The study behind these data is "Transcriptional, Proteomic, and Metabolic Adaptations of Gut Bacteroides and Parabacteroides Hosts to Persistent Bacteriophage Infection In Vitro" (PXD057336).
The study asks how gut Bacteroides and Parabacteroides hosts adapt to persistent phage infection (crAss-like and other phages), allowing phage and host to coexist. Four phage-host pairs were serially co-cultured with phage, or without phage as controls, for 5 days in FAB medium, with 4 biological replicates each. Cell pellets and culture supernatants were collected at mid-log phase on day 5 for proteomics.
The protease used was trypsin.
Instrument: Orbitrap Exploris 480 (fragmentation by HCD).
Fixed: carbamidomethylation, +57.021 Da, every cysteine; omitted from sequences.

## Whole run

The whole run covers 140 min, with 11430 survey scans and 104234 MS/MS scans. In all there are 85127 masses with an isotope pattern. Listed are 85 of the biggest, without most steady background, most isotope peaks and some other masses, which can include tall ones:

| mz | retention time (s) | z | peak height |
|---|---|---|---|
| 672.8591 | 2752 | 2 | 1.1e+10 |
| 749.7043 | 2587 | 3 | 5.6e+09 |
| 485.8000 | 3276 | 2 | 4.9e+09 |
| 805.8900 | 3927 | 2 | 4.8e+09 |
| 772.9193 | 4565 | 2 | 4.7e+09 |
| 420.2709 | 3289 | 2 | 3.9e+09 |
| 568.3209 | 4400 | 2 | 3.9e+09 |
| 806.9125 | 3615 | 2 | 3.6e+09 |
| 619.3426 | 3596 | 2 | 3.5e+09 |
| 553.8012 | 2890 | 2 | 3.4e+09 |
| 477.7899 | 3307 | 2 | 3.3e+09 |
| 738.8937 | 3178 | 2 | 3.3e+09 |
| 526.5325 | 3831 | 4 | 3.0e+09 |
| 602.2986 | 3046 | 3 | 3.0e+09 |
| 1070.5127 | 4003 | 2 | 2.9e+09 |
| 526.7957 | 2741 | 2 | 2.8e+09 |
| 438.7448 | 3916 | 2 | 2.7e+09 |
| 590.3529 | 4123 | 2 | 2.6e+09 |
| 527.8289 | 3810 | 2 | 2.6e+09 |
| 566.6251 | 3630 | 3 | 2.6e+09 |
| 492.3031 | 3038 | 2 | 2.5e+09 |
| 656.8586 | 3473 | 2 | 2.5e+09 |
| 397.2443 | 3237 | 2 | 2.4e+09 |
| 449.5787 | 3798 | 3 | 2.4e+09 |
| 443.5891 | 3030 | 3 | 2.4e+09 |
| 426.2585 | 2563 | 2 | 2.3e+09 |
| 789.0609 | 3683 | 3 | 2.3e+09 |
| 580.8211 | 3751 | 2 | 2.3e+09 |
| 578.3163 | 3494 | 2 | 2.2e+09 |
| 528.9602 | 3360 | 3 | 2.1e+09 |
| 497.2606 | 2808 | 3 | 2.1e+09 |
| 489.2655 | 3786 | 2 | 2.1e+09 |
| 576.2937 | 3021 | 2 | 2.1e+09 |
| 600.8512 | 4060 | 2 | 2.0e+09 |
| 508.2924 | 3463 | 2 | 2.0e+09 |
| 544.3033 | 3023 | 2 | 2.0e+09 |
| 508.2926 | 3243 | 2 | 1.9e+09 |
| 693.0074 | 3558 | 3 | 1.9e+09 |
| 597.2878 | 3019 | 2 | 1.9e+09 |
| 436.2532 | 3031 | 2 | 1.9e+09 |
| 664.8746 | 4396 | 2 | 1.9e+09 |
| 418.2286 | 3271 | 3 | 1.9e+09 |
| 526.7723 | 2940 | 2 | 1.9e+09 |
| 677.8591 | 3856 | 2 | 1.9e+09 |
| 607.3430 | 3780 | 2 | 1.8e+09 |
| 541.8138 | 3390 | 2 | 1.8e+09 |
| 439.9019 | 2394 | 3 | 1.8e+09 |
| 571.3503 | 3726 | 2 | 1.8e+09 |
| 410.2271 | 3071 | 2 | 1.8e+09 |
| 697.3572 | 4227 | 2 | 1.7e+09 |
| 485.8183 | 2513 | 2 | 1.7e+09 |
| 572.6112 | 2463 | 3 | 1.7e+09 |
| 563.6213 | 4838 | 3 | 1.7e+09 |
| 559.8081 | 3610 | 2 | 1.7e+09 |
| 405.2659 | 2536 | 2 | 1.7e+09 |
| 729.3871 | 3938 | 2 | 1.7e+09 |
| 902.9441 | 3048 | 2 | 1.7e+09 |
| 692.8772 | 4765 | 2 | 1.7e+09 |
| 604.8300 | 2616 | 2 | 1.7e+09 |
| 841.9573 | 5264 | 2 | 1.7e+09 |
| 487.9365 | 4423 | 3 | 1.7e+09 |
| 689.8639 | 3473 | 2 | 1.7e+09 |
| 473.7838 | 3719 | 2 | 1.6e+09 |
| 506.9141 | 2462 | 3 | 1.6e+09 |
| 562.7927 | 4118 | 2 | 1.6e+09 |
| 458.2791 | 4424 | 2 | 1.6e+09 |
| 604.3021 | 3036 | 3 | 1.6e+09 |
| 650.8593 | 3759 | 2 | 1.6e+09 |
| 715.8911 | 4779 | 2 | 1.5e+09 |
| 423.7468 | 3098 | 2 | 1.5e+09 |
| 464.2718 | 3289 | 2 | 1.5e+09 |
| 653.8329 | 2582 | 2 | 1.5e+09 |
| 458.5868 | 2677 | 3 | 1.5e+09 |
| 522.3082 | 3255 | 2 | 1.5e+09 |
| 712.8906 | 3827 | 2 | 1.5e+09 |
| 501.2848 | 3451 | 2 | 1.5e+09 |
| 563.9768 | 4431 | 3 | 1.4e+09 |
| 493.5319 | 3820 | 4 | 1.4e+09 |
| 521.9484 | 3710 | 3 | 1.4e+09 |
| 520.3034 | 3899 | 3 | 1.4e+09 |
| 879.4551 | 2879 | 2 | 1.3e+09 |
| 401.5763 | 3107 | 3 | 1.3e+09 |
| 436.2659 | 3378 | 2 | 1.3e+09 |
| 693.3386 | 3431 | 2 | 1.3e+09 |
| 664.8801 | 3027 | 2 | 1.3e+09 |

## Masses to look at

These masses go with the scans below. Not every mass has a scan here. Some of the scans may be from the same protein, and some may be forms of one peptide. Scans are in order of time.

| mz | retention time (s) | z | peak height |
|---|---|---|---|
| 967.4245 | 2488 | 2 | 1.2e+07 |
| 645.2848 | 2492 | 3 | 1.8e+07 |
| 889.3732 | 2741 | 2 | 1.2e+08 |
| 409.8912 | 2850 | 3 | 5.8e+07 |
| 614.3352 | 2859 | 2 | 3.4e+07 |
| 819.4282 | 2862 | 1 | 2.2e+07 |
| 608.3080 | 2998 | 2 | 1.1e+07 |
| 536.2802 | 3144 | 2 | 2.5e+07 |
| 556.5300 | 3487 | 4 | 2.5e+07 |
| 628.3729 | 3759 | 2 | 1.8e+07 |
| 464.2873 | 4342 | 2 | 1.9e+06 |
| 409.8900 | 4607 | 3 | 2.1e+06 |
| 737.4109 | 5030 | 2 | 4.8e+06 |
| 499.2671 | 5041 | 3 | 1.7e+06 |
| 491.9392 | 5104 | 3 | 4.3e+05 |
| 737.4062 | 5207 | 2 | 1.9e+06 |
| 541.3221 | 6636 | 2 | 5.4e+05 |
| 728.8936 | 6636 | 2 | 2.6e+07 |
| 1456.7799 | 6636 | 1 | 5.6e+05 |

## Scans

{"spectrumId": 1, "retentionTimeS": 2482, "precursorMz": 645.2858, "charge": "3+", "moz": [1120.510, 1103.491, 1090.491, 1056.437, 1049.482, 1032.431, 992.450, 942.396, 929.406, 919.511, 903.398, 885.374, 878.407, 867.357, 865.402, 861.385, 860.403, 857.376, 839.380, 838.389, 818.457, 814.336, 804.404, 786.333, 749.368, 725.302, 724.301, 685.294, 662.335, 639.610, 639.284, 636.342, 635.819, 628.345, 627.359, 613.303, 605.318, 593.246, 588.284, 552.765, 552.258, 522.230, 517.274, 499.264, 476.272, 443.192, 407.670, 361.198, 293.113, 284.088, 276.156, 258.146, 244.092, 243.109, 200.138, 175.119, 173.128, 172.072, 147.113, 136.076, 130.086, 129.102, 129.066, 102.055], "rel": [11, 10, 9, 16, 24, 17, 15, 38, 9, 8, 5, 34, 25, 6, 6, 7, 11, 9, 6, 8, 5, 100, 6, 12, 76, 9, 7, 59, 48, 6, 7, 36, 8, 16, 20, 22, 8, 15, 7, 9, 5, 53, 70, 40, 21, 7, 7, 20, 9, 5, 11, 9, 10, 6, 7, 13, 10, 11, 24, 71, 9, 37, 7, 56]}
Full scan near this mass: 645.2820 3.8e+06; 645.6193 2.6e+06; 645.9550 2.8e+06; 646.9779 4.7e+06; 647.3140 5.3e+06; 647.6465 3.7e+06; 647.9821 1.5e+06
Best hit: RYSDYEAGNESGESLEK (near certain, 99%)
From: RagB/SusD family nutrient uptake outer membrane protein (DWX27_11345, A0A3E4KTD1, Bacteroides intestinalis)
Fragment assignments: y1 147.113, y2 276.156, y4 476.272, y5 605.318, y6 662.335, y7 749.368, y8 878.407, y9 992.450, y10 1049.482, y11 1120.510, b4 522.230, b5 685.294, b6 814.336, b6++ 407.670, b7 885.374, b7++ 443.192, b8 942.396, b9 1056.437, b10++ 593.246, y1-H2O 129.102, y1-NH3 130.086, y2-H2O 258.146, y5-NH3 588.284, y8-H2O 860.403, y8-NH3 861.385, y11-NH3 1103.491, b7-H2O 867.357, a7 857.376, prec-H2O+++ 639.284, prec-NH3+++ 639.610, internal-AG 129.066, internal-GN 172.072, internal-AGN 243.109, internal-NE 244.092, internal-YE 293.113, Imm-E 102.055, Imm-Y 136.076

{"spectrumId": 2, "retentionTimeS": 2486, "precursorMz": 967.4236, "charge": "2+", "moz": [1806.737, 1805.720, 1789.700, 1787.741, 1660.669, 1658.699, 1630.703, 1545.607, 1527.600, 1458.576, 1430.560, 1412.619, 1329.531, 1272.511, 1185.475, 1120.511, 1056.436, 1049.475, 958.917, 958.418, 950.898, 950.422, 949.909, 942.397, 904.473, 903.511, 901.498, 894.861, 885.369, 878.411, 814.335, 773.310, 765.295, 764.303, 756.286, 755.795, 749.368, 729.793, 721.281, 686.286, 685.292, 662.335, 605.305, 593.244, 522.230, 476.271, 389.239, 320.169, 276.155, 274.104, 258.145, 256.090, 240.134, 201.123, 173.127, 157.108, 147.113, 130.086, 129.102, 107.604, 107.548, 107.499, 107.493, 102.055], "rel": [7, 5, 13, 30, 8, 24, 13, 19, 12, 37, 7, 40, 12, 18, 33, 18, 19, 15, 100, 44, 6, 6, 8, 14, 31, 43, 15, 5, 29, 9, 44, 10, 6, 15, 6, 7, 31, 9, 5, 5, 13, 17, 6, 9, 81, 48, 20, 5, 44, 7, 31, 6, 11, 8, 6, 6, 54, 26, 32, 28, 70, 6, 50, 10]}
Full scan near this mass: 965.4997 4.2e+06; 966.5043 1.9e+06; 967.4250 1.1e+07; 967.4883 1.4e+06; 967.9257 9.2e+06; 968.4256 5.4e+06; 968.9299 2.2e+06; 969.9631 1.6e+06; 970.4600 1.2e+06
Same neutral mass as scan 1, at another charge and at about the same time. Shared peaks include scan 1's y1, y2, y4, y6, y7, y8, y10 and y11.
Best hit: RYSDYEAGNESGESLEK (near certain, 99%)
From: RagB/SusD family nutrient uptake outer membrane protein (DWX27_11345, A0A3E4KTD1, Bacteroides intestinalis)
Fragment assignments: y1 147.113, y2 276.155, y3 389.239, y4 476.271, y6 662.335, y7 749.368, y8 878.411, y10 1049.475, y11 1120.511, y13 1412.619, b2 320.169, b4 522.230, b5 685.292, b6 814.335, b7 885.369, b8 942.397, b9 1056.436, b10 1185.475, b10++ 593.244, b11 1272.511, b12 1329.531, b13 1458.576, b13++ 729.793, b14 1545.607, b14++ 773.310, b15 1658.699, b16 1787.741, y1-H2O 129.102, y1-NH3 130.086, y2-H2O 258.145, b13-NH3++ 721.281, b14-H2O 1527.600, b14-H2O++ 764.303, a15 1630.703, prec-H2O++ 958.418, prec-NH3++ 958.917, internal-SL-CO 173.127, internal-SL 201.123, internal-ESG 274.104, Imm-E 102.055

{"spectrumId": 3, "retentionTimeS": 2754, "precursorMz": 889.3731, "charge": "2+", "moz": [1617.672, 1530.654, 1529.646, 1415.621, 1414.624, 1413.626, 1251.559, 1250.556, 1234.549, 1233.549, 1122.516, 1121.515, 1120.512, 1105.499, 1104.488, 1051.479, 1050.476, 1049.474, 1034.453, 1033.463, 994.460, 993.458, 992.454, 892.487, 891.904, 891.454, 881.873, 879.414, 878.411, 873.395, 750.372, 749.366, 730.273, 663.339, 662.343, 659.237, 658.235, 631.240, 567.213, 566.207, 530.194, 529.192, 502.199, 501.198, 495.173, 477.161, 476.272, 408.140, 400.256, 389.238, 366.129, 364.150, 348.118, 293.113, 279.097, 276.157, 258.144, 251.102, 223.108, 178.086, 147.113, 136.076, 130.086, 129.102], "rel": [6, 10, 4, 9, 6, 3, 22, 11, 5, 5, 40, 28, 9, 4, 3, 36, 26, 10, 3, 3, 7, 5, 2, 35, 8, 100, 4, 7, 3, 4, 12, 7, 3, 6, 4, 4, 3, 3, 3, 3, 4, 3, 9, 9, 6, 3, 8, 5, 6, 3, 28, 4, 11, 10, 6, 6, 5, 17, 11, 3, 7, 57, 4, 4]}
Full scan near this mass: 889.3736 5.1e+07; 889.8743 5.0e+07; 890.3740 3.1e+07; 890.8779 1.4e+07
Compared with scan 2, this peptide measures about 156.10 Da lighter. Shared peaks include that scan's y1, y2, y3, y4, y7, y8, y10 and y11. Shifted by that mass: scan 2's b4 to 366.129 (b3 here), b5 to 529.192 (b4 here), b6 to 658.235 (b5 here).
Best hit: YSDYEAGNESGESLEK (near certain, 99%)
From: RagB/SusD family nutrient uptake outer membrane protein (DWX27_11345, A0A3E4KTD1, Bacteroides intestinalis)
Fragment assignments: y1 147.113, y2 276.157, y3 389.238, y4 476.272, y7 749.366, y8 878.411, y9 992.454, y10 1049.474, y11 1120.512, b2 251.102, b3 366.129, b4 529.192, b5 658.235, y1-H2O 129.102, y1-NH3 130.086, y2-H2O 258.144, b3-H2O 348.118, a2 223.108, a4 501.198, internal-YEA 364.150, internal-DYE 408.140, internal-SDYE 495.173, Imm-Y 136.076

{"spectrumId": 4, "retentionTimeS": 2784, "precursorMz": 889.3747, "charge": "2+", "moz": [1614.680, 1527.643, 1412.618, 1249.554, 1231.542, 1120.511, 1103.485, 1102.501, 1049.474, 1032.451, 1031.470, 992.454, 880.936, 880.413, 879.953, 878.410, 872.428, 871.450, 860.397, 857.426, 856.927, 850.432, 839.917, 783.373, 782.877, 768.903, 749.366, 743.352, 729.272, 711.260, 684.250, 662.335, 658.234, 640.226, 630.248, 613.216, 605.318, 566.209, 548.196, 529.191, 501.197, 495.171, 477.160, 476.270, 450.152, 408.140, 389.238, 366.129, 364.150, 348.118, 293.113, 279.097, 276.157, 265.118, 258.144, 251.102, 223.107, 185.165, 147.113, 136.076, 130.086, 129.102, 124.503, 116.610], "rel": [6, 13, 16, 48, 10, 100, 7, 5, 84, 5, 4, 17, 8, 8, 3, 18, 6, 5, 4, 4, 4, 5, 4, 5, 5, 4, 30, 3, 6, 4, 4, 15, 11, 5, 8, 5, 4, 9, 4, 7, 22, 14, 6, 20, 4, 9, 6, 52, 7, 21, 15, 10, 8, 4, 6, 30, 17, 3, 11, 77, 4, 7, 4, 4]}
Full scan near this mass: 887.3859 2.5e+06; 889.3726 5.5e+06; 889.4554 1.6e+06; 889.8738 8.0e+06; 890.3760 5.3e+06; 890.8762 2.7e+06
The same precursor as scan 3 and at about the same time. The peaks in common include that scan's y2, y3, y4, y7, y8, y9, y10 and y11.
Best hit: YSDYEAGNESGESLEK (near certain, 99%)
From: RagB/SusD family nutrient uptake outer membrane protein (DWX27_11345, A0A3E4KTD1, Bacteroides intestinalis)
Fragment assignments: y1 147.113, y2 276.157, y3 389.238, y4 476.270, y5 605.318, y6 662.335, y7 749.366, y8 878.410, y9 992.454, y10 1049.474, y11 1120.511, y12 1249.554, y13 1412.618, y14 1527.643, y15 1614.680, b2 251.102, b3 366.129, b4 529.191, b5 658.234, b6 729.272, y1-H2O 129.102, y1-NH3 130.086, y2-H2O 258.144, y8-H2O 860.397, y10-H2O 1031.470, y10-NH3 1032.451, y11-H2O 1102.501, y11-NH3 1103.485, y12-H2O 1231.542, b3-H2O 348.118, b5-H2O 640.226, b6-H2O 711.260, a2 223.107, a4 501.197, internal-YE-CO 265.118, internal-DY 279.097, internal-YE 293.113, internal-YEA 364.150, internal-DYE 408.140, internal-SDYE 495.171, Imm-Y 136.076

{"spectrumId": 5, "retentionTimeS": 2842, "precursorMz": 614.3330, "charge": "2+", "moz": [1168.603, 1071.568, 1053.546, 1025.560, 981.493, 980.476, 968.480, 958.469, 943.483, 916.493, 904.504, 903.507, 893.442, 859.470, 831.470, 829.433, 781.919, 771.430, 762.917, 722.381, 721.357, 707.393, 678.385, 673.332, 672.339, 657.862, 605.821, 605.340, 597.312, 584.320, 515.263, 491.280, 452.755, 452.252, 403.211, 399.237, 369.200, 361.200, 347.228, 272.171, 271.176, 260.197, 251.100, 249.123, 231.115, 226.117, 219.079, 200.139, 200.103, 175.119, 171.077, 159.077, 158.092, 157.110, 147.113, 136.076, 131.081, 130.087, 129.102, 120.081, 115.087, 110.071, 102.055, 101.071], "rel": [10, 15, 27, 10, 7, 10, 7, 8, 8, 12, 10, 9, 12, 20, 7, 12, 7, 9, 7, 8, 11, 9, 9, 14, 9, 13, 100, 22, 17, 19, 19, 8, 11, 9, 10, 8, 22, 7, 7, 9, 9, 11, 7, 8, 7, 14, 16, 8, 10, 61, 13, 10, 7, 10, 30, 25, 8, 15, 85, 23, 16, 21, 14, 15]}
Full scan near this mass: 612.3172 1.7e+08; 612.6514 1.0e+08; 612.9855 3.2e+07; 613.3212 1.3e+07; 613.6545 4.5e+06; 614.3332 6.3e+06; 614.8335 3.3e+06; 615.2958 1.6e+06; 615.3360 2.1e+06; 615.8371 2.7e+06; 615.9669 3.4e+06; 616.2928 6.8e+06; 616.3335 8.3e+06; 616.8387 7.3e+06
Best hit: RLELAFEGHR (very likely, 95%)
From: RagB/SusD family nutrient uptake outer membrane protein (DWX27_11345, A0A3E4KTD1, Bacteroides intestinalis)
Fragment assignments: y1 175.119, y3 369.200, y7 829.433, y8 958.469, y9 1071.568, b3 399.237, b7 859.470, b8 916.493, b9 1053.546, y1-H2O 157.110, y1-NH3 158.092, a7 831.470, a9 1025.560, prec-NH3++ 605.821, Imm-E 102.055, Imm-H 110.071, Imm-F 120.081

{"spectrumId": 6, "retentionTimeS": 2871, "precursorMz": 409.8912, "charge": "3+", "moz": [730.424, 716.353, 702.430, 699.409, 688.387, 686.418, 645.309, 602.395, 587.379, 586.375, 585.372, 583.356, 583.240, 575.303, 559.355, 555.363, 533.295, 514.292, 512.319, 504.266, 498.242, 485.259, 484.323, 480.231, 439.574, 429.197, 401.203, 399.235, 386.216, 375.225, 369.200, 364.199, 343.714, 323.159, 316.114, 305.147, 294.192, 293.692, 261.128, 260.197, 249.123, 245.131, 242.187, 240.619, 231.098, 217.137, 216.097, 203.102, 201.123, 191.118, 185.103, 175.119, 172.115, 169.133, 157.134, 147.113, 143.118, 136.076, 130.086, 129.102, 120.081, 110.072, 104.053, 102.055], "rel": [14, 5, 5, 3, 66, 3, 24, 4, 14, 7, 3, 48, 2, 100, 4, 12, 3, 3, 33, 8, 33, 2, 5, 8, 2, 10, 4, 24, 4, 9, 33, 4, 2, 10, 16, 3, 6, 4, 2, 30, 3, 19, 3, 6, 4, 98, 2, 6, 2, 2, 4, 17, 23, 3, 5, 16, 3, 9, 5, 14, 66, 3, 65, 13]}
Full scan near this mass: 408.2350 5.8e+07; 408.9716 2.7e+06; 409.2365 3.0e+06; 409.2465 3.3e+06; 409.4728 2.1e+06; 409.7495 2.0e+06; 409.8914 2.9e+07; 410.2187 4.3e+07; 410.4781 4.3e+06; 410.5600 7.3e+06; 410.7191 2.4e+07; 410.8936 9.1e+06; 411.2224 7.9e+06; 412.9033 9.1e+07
The same neutral mass as scan 5, at another charge and at about the same time. Recurring here: scan 5's b3, y1 and y3.
Best hit: RLELAFEGHR (very likely, 95%)
From: RagB/SusD family nutrient uptake outer membrane protein (DWX27_11345, A0A3E4KTD1, Bacteroides intestinalis)
Fragment assignments: y1 175.119, y3 369.200, y3++ 185.103, y4 498.242, y5 645.309, y5++ 323.159, y6 716.353, b3 399.235, b4 512.319, b5 583.356, b6 730.424, y4-H2O 480.231, y4-H2O++ 240.619, b3-H2O++ 191.118, a4 484.323, a5 555.363, a6 702.430, Imm-E 102.055, Imm-H 110.072, Imm-F 120.081
Further peaks fit a co-eluting peptide: MLAEDLK (2+, m/z 410.22): y1 147.113, b2 245.131, y2 260.197, y3 375.225, y4 504.266, y5 575.303, y6 688.387

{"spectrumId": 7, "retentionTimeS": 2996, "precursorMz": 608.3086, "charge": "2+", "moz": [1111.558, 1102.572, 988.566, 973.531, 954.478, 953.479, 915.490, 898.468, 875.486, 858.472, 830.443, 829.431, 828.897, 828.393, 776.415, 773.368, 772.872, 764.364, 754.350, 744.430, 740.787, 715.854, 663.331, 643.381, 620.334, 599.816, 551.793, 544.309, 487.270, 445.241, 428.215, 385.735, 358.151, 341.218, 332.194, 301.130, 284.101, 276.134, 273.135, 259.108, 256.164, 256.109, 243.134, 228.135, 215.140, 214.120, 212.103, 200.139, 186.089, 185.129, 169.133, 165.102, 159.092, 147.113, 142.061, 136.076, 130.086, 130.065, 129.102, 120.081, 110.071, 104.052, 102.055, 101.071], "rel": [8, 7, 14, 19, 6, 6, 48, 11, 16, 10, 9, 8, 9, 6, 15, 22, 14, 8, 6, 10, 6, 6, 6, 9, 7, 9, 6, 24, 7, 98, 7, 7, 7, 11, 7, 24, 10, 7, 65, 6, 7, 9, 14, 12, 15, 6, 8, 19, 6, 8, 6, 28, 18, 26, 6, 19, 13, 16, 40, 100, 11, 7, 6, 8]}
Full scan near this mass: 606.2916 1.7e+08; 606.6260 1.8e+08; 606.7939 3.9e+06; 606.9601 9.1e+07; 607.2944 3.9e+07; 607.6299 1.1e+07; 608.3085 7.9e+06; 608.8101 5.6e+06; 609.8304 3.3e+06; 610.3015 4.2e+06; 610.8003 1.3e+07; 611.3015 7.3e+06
Best hit: NWGNTVVPNSK (near certain, 99%)
From: TolC family protein (DWX27_05385, A0AAQ0LPR4, Bacteroides intestinalis)
Fragment assignments: y1 147.113, y4 445.241, y5 544.309, y6 643.381, y7 744.430, y8 858.472, y9 915.490, b2 301.130, b3 358.151, y1-H2O 129.102, y1-NH3 130.086, y4-NH3 428.215, y9-NH3 898.468, b2-NH3 284.101, b7-NH3 754.350, a2 273.135, Imm-W 159.092
Further peaks fit a co-eluting peptide: NLLVIESGKDK (2+, m/z 608.35): b2 228.135, b3 341.218, y6 663.331, y7 776.415, y8 875.486, y9 988.566

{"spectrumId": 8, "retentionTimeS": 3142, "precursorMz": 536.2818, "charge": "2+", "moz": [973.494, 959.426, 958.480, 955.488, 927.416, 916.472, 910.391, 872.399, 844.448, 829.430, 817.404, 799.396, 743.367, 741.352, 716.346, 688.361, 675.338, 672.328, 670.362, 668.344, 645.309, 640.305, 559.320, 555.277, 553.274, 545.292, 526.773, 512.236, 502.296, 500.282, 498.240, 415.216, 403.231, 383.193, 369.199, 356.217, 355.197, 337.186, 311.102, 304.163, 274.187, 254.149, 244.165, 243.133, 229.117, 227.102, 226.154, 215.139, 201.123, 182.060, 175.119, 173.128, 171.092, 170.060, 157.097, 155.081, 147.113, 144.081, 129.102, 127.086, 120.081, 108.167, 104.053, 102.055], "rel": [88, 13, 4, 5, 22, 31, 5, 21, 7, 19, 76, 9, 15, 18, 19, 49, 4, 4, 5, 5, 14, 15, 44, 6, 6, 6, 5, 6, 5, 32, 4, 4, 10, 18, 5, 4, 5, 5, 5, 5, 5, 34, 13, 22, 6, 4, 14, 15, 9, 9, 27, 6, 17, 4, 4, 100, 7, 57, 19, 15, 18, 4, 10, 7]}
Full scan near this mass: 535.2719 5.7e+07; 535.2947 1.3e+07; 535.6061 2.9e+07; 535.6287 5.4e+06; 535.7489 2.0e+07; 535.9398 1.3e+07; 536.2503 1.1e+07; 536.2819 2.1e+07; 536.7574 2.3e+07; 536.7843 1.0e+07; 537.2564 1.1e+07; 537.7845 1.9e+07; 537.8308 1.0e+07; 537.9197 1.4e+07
Relative to scan 5, this peptide measures about 156.10 Da lighter. The peaks in common include scan 5's y1, y3, y7 and y8. Moved by the same mass: scan 5's b3 to 243.133 (b2 here).
Best hit: LELAFEGHR (likely, 80%); alternatively IELAFEGHR (long shot, 10%)
Leucine and isoleucine cannot be told apart here.
From: RagB/SusD family nutrient uptake outer membrane protein (DWX27_11345, A0A3E4KTD1, Bacteroides intestinalis)
Fragment assignments (top candidate): y1 175.119, y3 369.199, y4 498.240, y5 645.309, y6 716.346, y7 829.430, y7++ 415.216, y8 958.480, b2 243.133, b3 356.217, a2 215.139, Imm-E 102.055, Imm-F 120.081
Further peaks fit a co-eluting peptide: LSMTSGFSSR (2+, m/z 536.76): b2 201.123, y5 553.274, y6 640.305, y7 741.352, y9 959.426

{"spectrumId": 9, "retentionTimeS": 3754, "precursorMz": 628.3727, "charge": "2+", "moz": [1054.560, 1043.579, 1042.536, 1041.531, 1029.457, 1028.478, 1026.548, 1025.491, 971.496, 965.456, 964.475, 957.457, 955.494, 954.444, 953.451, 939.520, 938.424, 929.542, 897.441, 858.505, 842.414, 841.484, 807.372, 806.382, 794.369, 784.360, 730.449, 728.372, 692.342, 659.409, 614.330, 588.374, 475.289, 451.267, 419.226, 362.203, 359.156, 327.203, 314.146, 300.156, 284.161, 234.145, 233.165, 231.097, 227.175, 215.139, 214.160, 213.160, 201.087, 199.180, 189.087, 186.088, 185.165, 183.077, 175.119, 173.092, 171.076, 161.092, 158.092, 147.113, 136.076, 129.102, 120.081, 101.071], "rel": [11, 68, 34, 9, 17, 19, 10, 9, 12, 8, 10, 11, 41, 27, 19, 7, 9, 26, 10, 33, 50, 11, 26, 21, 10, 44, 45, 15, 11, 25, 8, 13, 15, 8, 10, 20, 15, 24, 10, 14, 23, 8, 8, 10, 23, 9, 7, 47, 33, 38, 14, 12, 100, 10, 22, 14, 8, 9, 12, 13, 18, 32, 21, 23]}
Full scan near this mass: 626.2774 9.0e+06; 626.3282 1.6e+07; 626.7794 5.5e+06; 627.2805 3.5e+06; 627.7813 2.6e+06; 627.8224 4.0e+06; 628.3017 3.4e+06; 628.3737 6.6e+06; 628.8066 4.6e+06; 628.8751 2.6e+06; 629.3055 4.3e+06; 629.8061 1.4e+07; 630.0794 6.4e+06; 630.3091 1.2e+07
Best hit: LVNAQAALLGASK (near certain, 99%)
From: TolC family protein (DWX27_05385, A0AAQ0LPR4, Bacteroides intestinalis)
Fragment assignments: y1 147.113, y2 234.145, y4 362.203, y5 475.289, y6 588.374, y7 659.409, y8 730.449, y9 858.505, y10 929.542, y11 1043.579, b2 213.160, b3 327.203, y1-H2O 129.102, y9-NH3 841.484, y11-NH3 1026.548, a2 185.165, internal-NAQ 314.146, Imm-Q 101.071
Further peaks fit a co-eluting peptide: EAVINNYYIR (2+, m/z 627.82): y1 175.119, b2 201.087, b3 300.156, y3 451.267, y4 614.330, y5 728.372, y6 842.414, y7 955.494

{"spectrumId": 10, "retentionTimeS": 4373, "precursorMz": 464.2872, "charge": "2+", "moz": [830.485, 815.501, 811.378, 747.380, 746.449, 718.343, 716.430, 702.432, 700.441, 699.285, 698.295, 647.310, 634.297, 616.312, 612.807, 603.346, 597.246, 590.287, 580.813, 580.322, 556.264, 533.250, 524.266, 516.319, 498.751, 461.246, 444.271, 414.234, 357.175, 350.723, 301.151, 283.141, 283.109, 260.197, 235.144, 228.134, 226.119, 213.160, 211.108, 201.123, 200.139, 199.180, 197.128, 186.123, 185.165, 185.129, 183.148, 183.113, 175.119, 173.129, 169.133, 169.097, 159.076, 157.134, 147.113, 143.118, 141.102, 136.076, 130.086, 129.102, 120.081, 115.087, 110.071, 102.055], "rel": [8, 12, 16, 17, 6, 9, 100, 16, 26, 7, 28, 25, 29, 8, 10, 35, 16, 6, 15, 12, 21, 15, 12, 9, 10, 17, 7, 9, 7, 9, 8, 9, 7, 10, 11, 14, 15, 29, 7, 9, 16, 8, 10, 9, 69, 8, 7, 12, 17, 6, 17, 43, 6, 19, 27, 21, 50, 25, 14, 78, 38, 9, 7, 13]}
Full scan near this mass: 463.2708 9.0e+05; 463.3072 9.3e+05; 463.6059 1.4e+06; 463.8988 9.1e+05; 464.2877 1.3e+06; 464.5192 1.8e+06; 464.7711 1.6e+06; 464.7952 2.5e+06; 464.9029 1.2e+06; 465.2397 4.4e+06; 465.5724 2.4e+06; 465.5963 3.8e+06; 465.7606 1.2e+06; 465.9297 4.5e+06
Best hit: no peptide assigned

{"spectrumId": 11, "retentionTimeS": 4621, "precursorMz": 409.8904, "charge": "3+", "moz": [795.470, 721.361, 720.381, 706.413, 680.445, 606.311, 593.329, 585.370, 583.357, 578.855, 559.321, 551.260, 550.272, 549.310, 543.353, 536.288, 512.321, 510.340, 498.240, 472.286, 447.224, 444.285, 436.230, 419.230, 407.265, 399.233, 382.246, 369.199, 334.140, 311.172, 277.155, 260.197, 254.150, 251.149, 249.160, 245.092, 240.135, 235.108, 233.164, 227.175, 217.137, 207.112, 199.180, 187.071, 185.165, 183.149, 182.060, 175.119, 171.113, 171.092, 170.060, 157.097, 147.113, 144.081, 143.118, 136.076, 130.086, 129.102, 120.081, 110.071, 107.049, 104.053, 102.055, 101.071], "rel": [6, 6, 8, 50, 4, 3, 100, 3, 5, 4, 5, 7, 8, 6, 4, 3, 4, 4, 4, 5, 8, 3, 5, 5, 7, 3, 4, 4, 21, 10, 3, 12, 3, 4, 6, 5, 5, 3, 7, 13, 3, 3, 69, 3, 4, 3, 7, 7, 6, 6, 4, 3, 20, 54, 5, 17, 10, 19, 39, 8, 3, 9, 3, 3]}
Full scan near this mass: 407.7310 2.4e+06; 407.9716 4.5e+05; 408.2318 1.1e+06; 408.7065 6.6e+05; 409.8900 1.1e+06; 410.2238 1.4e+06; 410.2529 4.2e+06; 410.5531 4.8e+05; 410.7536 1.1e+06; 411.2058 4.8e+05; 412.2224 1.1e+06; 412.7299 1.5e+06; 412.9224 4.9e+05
Same neutral mass as scan 5, at another charge, but 30 min later. Shared peaks include scan 5's b3, y1 and y3.
Best hit: RLELAFEGHR (very likely, 85%)
From: RagB/SusD family nutrient uptake outer membrane protein (DWX27_11345, A0A3E4KTD1, Bacteroides intestinalis)
Fragment assignments: y1 175.119, y3 369.199, y4 498.240, y9++ 536.288, b3 399.233, b4 512.321, b5 583.357, Imm-E 102.055, Imm-H 110.071, Imm-F 120.081

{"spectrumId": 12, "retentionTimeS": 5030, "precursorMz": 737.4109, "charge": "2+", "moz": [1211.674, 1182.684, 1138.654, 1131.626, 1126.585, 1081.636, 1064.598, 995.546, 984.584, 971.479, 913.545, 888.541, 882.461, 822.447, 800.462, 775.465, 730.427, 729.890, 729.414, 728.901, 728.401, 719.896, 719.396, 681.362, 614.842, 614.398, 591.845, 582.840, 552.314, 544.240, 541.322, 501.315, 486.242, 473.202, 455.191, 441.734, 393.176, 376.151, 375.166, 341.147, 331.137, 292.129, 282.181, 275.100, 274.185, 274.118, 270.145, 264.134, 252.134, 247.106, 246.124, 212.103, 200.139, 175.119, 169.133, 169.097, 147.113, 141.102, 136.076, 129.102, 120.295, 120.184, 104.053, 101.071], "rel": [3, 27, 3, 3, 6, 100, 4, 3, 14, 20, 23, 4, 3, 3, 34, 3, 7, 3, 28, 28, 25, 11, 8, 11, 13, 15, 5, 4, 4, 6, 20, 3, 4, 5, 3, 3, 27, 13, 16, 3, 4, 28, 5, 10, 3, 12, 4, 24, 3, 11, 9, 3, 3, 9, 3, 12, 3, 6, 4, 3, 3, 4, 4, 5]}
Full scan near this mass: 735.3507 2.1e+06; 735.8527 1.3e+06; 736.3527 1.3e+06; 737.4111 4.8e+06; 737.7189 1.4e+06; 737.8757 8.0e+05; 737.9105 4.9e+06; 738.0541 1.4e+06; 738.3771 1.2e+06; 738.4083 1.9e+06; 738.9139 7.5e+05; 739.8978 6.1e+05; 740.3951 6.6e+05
Best hit: QYTPALADLNIVR (very likely, 90%)
From: RagB/SusD family nutrient uptake outer membrane protein (DWX27_11345, A0A3E4KTD1, Bacteroides intestinalis)
Fragment assignments: y1 175.119, y2 274.185, y4 501.315, y5 614.398, y7 800.462, y8 913.545, y9 984.584, y10 1081.636, y10++ 541.322, y11 1182.684, y11++ 591.845, b2 292.129, b3 393.176, y11-H2O++ 582.840, b2-H2O 274.118, b2-NH3 275.100, b3-H2O 375.166, b3-NH3 376.151, b4-NH3 473.202, b5-NH3 544.240, a1 101.071, a2 264.134, prec-H2O++ 728.401, internal-PA-CO 141.102, internal-PA 169.097, internal-TPA-H2O 252.134, internal-TPA 270.145, internal-PAL 282.181, Imm-Y 136.076, prec-H2O++ M+1 728.901

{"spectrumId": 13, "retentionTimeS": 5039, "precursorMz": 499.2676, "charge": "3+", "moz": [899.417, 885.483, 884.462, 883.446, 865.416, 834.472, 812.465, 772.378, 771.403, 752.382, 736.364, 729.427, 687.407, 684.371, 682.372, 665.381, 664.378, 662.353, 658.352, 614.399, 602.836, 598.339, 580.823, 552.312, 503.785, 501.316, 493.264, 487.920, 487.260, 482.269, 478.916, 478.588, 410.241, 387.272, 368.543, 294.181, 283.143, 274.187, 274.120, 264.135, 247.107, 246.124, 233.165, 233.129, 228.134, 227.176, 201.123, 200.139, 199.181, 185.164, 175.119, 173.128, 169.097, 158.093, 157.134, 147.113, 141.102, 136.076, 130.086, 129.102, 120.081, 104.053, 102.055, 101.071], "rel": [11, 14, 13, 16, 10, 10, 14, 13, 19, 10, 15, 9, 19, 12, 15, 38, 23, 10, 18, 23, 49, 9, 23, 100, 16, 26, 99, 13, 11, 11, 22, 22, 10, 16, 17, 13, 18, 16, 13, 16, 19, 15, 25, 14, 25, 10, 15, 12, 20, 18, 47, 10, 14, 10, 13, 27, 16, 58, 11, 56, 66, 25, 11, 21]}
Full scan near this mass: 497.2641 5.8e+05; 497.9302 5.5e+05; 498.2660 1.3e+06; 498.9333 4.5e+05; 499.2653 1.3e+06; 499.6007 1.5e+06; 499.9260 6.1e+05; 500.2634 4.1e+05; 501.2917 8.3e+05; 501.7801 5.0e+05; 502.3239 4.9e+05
Relative to scan 12, this peptide measures about 21.97 Da heavier. Shared peaks include scan 12's y1, y2, y4 and y5. Shifted by that mass, divided by the ion's charge: scan 12's y10++ to 552.312, y11++ to 602.836.
Best hit: QYTPALADLNIVR with a sodium ion in place of a proton (+21.982 Da) (unlocalised) (very likely, 90%)
From: RagB/SusD family nutrient uptake outer membrane protein (DWX27_11345, A0A3E4KTD1, Bacteroides intestinalis)
Fragment assignments: y1 175.119, y2 274.187, y3 387.272, y4 501.316, y5 614.399, y9++ 503.785, y10++ 552.312, y10+++ 368.543, y11++ 602.836, y12++ 684.371, y1-NH3 158.093, b2-H2O 274.120, a1 101.071, a2 264.135, prec-H2O+++ 493.264, Imm-Y 136.076

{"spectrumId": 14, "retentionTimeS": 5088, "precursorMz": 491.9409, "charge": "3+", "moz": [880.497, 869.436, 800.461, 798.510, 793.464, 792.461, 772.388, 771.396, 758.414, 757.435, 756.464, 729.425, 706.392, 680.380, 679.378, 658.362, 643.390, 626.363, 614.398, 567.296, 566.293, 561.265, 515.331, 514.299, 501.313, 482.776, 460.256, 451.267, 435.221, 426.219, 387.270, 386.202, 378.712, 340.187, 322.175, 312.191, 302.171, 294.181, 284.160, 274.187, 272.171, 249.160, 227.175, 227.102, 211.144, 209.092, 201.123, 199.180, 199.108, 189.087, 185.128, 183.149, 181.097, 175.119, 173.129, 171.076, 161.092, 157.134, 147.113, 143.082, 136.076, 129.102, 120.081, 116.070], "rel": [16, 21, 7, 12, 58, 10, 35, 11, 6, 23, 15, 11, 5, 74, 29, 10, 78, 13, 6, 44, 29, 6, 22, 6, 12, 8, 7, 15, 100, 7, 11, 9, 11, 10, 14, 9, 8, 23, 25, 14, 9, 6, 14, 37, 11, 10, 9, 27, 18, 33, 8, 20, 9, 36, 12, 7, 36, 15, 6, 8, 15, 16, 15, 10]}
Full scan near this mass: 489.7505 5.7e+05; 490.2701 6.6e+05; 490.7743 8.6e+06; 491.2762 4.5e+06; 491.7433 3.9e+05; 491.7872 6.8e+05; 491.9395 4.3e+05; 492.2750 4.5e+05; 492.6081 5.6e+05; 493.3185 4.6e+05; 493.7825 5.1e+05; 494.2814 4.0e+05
The same neutral mass as scan 12, at another charge. Shared peaks include that scan's y1, y2, y4, y5 and y7.
Best hit: QYTPALADLNIVR (very likely, 90%)
From: RagB/SusD family nutrient uptake outer membrane protein (DWX27_11345, A0A3E4KTD1, Bacteroides intestinalis)
Fragment assignments: y1 175.119, y2 274.187, y3 387.270, y4 501.313, y5 614.398, y6 729.425, y7 800.461, b5 561.265, Imm-Y 136.076

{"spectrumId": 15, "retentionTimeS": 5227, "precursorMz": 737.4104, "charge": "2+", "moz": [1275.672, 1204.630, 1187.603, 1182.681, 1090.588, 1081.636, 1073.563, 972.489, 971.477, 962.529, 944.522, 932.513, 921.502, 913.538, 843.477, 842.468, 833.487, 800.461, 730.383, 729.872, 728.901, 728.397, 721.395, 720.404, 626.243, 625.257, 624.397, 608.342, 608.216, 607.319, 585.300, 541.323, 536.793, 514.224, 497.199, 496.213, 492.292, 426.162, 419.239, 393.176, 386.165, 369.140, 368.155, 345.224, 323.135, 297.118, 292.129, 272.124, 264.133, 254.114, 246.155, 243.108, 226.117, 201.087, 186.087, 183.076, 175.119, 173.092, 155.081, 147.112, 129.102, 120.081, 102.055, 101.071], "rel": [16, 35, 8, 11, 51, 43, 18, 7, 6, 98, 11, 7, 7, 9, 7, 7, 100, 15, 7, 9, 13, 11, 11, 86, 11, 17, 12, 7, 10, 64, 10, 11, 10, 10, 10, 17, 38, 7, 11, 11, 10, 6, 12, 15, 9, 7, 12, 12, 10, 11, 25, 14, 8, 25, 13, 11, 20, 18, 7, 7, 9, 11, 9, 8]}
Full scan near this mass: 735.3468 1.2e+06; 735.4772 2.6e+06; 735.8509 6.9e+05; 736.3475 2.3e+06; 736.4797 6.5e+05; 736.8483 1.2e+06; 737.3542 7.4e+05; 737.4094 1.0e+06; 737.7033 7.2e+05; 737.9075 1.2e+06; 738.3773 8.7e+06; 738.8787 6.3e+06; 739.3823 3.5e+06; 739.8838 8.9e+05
Same precursor as scan 12, but 3 min later. Recurring here: that scan's b2, b3, y1, y7, y8, y10, y10++ and y11.
Best hit: QYTPALADLNIVR (very likely, 90%)
From: RagB/SusD family nutrient uptake outer membrane protein (DWX27_11345, A0A3E4KTD1, Bacteroides intestinalis)
Fragment assignments: y1 175.119, y7 800.461, y8 913.538, y10 1081.636, y10++ 541.323, y11 1182.681, b2 292.129, b3 393.176, a1 101.071, a2 264.133, prec-H2O++ 728.397, prec-H2O++ M+1 728.901
Further peaks fit a co-eluting peptide: EAANQELLDFVAR (2+, m/z 738.37): b2 201.087, y2 246.155, b3 272.124, y3 345.224, b4 386.165, y4 492.292, b5 514.224, y5 607.319, y6 720.404, y7 833.487, y8 962.529, y9 1090.588, y10 1204.630, y11 1275.672

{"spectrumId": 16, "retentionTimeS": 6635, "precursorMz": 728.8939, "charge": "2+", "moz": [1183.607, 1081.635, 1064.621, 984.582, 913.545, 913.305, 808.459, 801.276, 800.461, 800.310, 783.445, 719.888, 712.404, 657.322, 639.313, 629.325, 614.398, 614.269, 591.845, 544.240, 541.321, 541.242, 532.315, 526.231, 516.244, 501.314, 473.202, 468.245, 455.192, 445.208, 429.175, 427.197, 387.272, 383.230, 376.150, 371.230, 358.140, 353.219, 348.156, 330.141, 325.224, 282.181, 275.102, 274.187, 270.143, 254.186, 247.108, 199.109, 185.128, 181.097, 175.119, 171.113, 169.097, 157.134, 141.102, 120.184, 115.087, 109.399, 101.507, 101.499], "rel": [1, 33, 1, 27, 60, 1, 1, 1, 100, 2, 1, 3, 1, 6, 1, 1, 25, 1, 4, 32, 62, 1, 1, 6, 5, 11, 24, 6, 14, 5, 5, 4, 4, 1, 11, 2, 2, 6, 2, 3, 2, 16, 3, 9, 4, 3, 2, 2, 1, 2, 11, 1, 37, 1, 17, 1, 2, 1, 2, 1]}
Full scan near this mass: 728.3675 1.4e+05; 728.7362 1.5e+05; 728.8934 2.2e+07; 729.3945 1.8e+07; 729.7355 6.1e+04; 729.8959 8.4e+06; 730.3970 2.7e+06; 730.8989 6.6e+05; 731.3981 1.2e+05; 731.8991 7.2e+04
Against scan 14, this peptide measures about 17.03 Da lighter. Shared peaks include that scan's y1, y2, y3, y4, y5 and y7. Shifted by that mass: scan 14's b5 to 544.240.
Best hit: (-17.03)-QYTPALADLNIVR (near certain, 99%)
From: RagB/SusD family nutrient uptake outer membrane protein (DWX27_11345, A0A3E4KTD1, Bacteroides intestinalis)
Fragment assignments: y1 175.119, y2 274.187, y3 387.272, y4 501.314, y5 614.398, y7 800.461, y8 913.545, y9 984.582, y10 1081.635, y10++ 541.321, y11++ 591.845, b2 275.102, b3 376.150, b4 473.202, b5 544.240, b6 657.322, b11 1183.607, y6-NH3 712.404, y10-H2O++ 532.315, b3-H2O 358.140, b4-H2O 455.192, b5-H2O 526.231, b6-H2O 639.313, a2 247.108, a3 348.156, a4 445.208, a5 516.244, a6 629.325, prec-H2O++ 719.888, internal-PA-CO 141.102, internal-AL-CO 157.134, internal-PA 169.097, internal-TP-CO 171.113, internal-TP-H2O 181.097, internal-AL 185.128, internal-TP 199.109, internal-TPA 270.143, internal-PAL 282.181, internal-PALA 353.219, internal-TPAL 383.230, internal-PALAD 468.245

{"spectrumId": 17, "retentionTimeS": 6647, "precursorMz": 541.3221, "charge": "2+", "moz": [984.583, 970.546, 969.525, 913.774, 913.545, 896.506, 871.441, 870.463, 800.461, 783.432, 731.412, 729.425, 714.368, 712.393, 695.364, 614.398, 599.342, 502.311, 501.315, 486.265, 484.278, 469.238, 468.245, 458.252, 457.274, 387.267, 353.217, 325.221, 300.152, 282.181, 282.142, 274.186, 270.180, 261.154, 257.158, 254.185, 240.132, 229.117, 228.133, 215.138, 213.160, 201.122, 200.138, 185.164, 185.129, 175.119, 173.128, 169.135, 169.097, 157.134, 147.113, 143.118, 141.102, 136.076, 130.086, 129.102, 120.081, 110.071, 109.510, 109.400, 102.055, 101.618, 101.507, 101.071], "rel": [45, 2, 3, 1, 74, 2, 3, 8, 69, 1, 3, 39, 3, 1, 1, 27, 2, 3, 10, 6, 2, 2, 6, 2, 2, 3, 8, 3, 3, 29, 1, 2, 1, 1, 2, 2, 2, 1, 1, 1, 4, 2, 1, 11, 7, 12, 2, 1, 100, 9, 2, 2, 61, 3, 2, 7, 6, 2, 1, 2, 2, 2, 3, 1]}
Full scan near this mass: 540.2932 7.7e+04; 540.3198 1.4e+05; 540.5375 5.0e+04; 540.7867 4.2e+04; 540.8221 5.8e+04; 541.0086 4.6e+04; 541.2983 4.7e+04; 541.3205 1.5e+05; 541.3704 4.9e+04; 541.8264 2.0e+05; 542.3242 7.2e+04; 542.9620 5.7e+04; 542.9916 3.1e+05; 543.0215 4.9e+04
Relative to scan 14, this peptide measures about 392.17 Da lighter. The peaks in common include scan 14's y1, y2, y3, y4, y5, y6 and y7. Moved by the same mass: that scan's b5 to 169.097 (b2 here).
Best hit: PALADLNIVR (near certain, 99%)
From: RagB/SusD family nutrient uptake outer membrane protein (DWX27_11345, A0A3E4KTD1, Bacteroides intestinalis)
Fragment assignments: y1 175.119, y2 274.186, y3 387.267, y4 501.315, y5 614.398, y6 729.425, y7 800.461, y8 913.545, y8++ 457.274, y9 984.583, b2 169.097, b3 282.181, b4 353.217, b5 468.245, y2-NH3 257.158, y6-NH3 712.393, y7-NH3 783.432, a2 141.102, a3 254.185, a4 325.221, internal-AL-CO 157.134, internal-AL 185.129, internal-IV-CO 185.164, internal-LN-CO 200.138, internal-DL-CO 201.122, internal-IV 213.160, internal-LN 228.133, internal-DL 229.117, internal-LAD 300.152

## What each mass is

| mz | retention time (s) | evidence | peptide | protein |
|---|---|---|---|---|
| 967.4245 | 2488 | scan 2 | RYSDYEAGNESGESLEK | RagB/SusD family nutrient uptake outer membrane protein (A0A3E4KTD1) |
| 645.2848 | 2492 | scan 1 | RYSDYEAGNESGESLEK | RagB/SusD family nutrient uptake outer membrane protein (A0A3E4KTD1) |
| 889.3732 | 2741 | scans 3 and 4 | YSDYEAGNESGESLEK | RagB/SusD family nutrient uptake outer membrane protein (A0A3E4KTD1) |
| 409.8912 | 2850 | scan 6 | RLELAFEGHR | RagB/SusD family nutrient uptake outer membrane protein (A0A3E4KTD1) |
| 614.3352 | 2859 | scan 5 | RLELAFEGHR | RagB/SusD family nutrient uptake outer membrane protein (A0A3E4KTD1) |
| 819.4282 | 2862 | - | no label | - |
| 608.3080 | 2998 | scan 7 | NWGNTVVPNSK | TolC family protein (A0AAQ0LPR4) |
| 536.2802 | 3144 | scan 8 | LELAFEGHR (I or L uncertain) | RagB/SusD family nutrient uptake outer membrane protein (A0A3E4KTD1) |
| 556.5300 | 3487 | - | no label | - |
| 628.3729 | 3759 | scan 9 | LVNAQAALLGASK | TolC family protein (A0AAQ0LPR4) |
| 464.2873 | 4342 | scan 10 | no label | - |
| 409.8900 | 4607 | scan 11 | RLELAFEGHR | RagB/SusD family nutrient uptake outer membrane protein (A0A3E4KTD1) |
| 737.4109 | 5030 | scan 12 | QYTPALADLNIVR | RagB/SusD family nutrient uptake outer membrane protein (A0A3E4KTD1) |
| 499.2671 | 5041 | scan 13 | QYTPALADLNIVR plus a sodium ion in place of a proton (+21.982 Da), site not determined | RagB/SusD family nutrient uptake outer membrane protein (A0A3E4KTD1) |
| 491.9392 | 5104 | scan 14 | QYTPALADLNIVR | RagB/SusD family nutrient uptake outer membrane protein (A0A3E4KTD1) |
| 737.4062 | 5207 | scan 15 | QYTPALADLNIVR | RagB/SusD family nutrient uptake outer membrane protein (A0A3E4KTD1) |
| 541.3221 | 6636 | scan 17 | PALADLNIVR | RagB/SusD family nutrient uptake outer membrane protein (A0A3E4KTD1) |
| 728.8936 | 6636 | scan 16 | (-17.03)-QYTPALADLNIVR | RagB/SusD family nutrient uptake outer membrane protein (A0A3E4KTD1) |
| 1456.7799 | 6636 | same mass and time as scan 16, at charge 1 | (-17.03)-QYTPALADLNIVR | RagB/SusD family nutrient uptake outer membrane protein (A0A3E4KTD1) |

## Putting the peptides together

- Scans 1, 2, 3, 4, 5, 6, 8, 11, 12, 13, 14, 15, 16 and 17: 6 peptides of RagB/SusD family nutrient uptake outer membrane protein (DWX27_11345, A0A3E4KTD1, Bacteroides intestinalis). These scans cover residues 374-386, 389-405 and 412-421 of its 480 residues.
- Scans 7 and 9: 2 peptides of TolC family protein (DWX27_05385, A0AAQ0LPR4, Bacteroides intestinalis). These scans cover residues 35-45 and 318-330 of its 490 residues.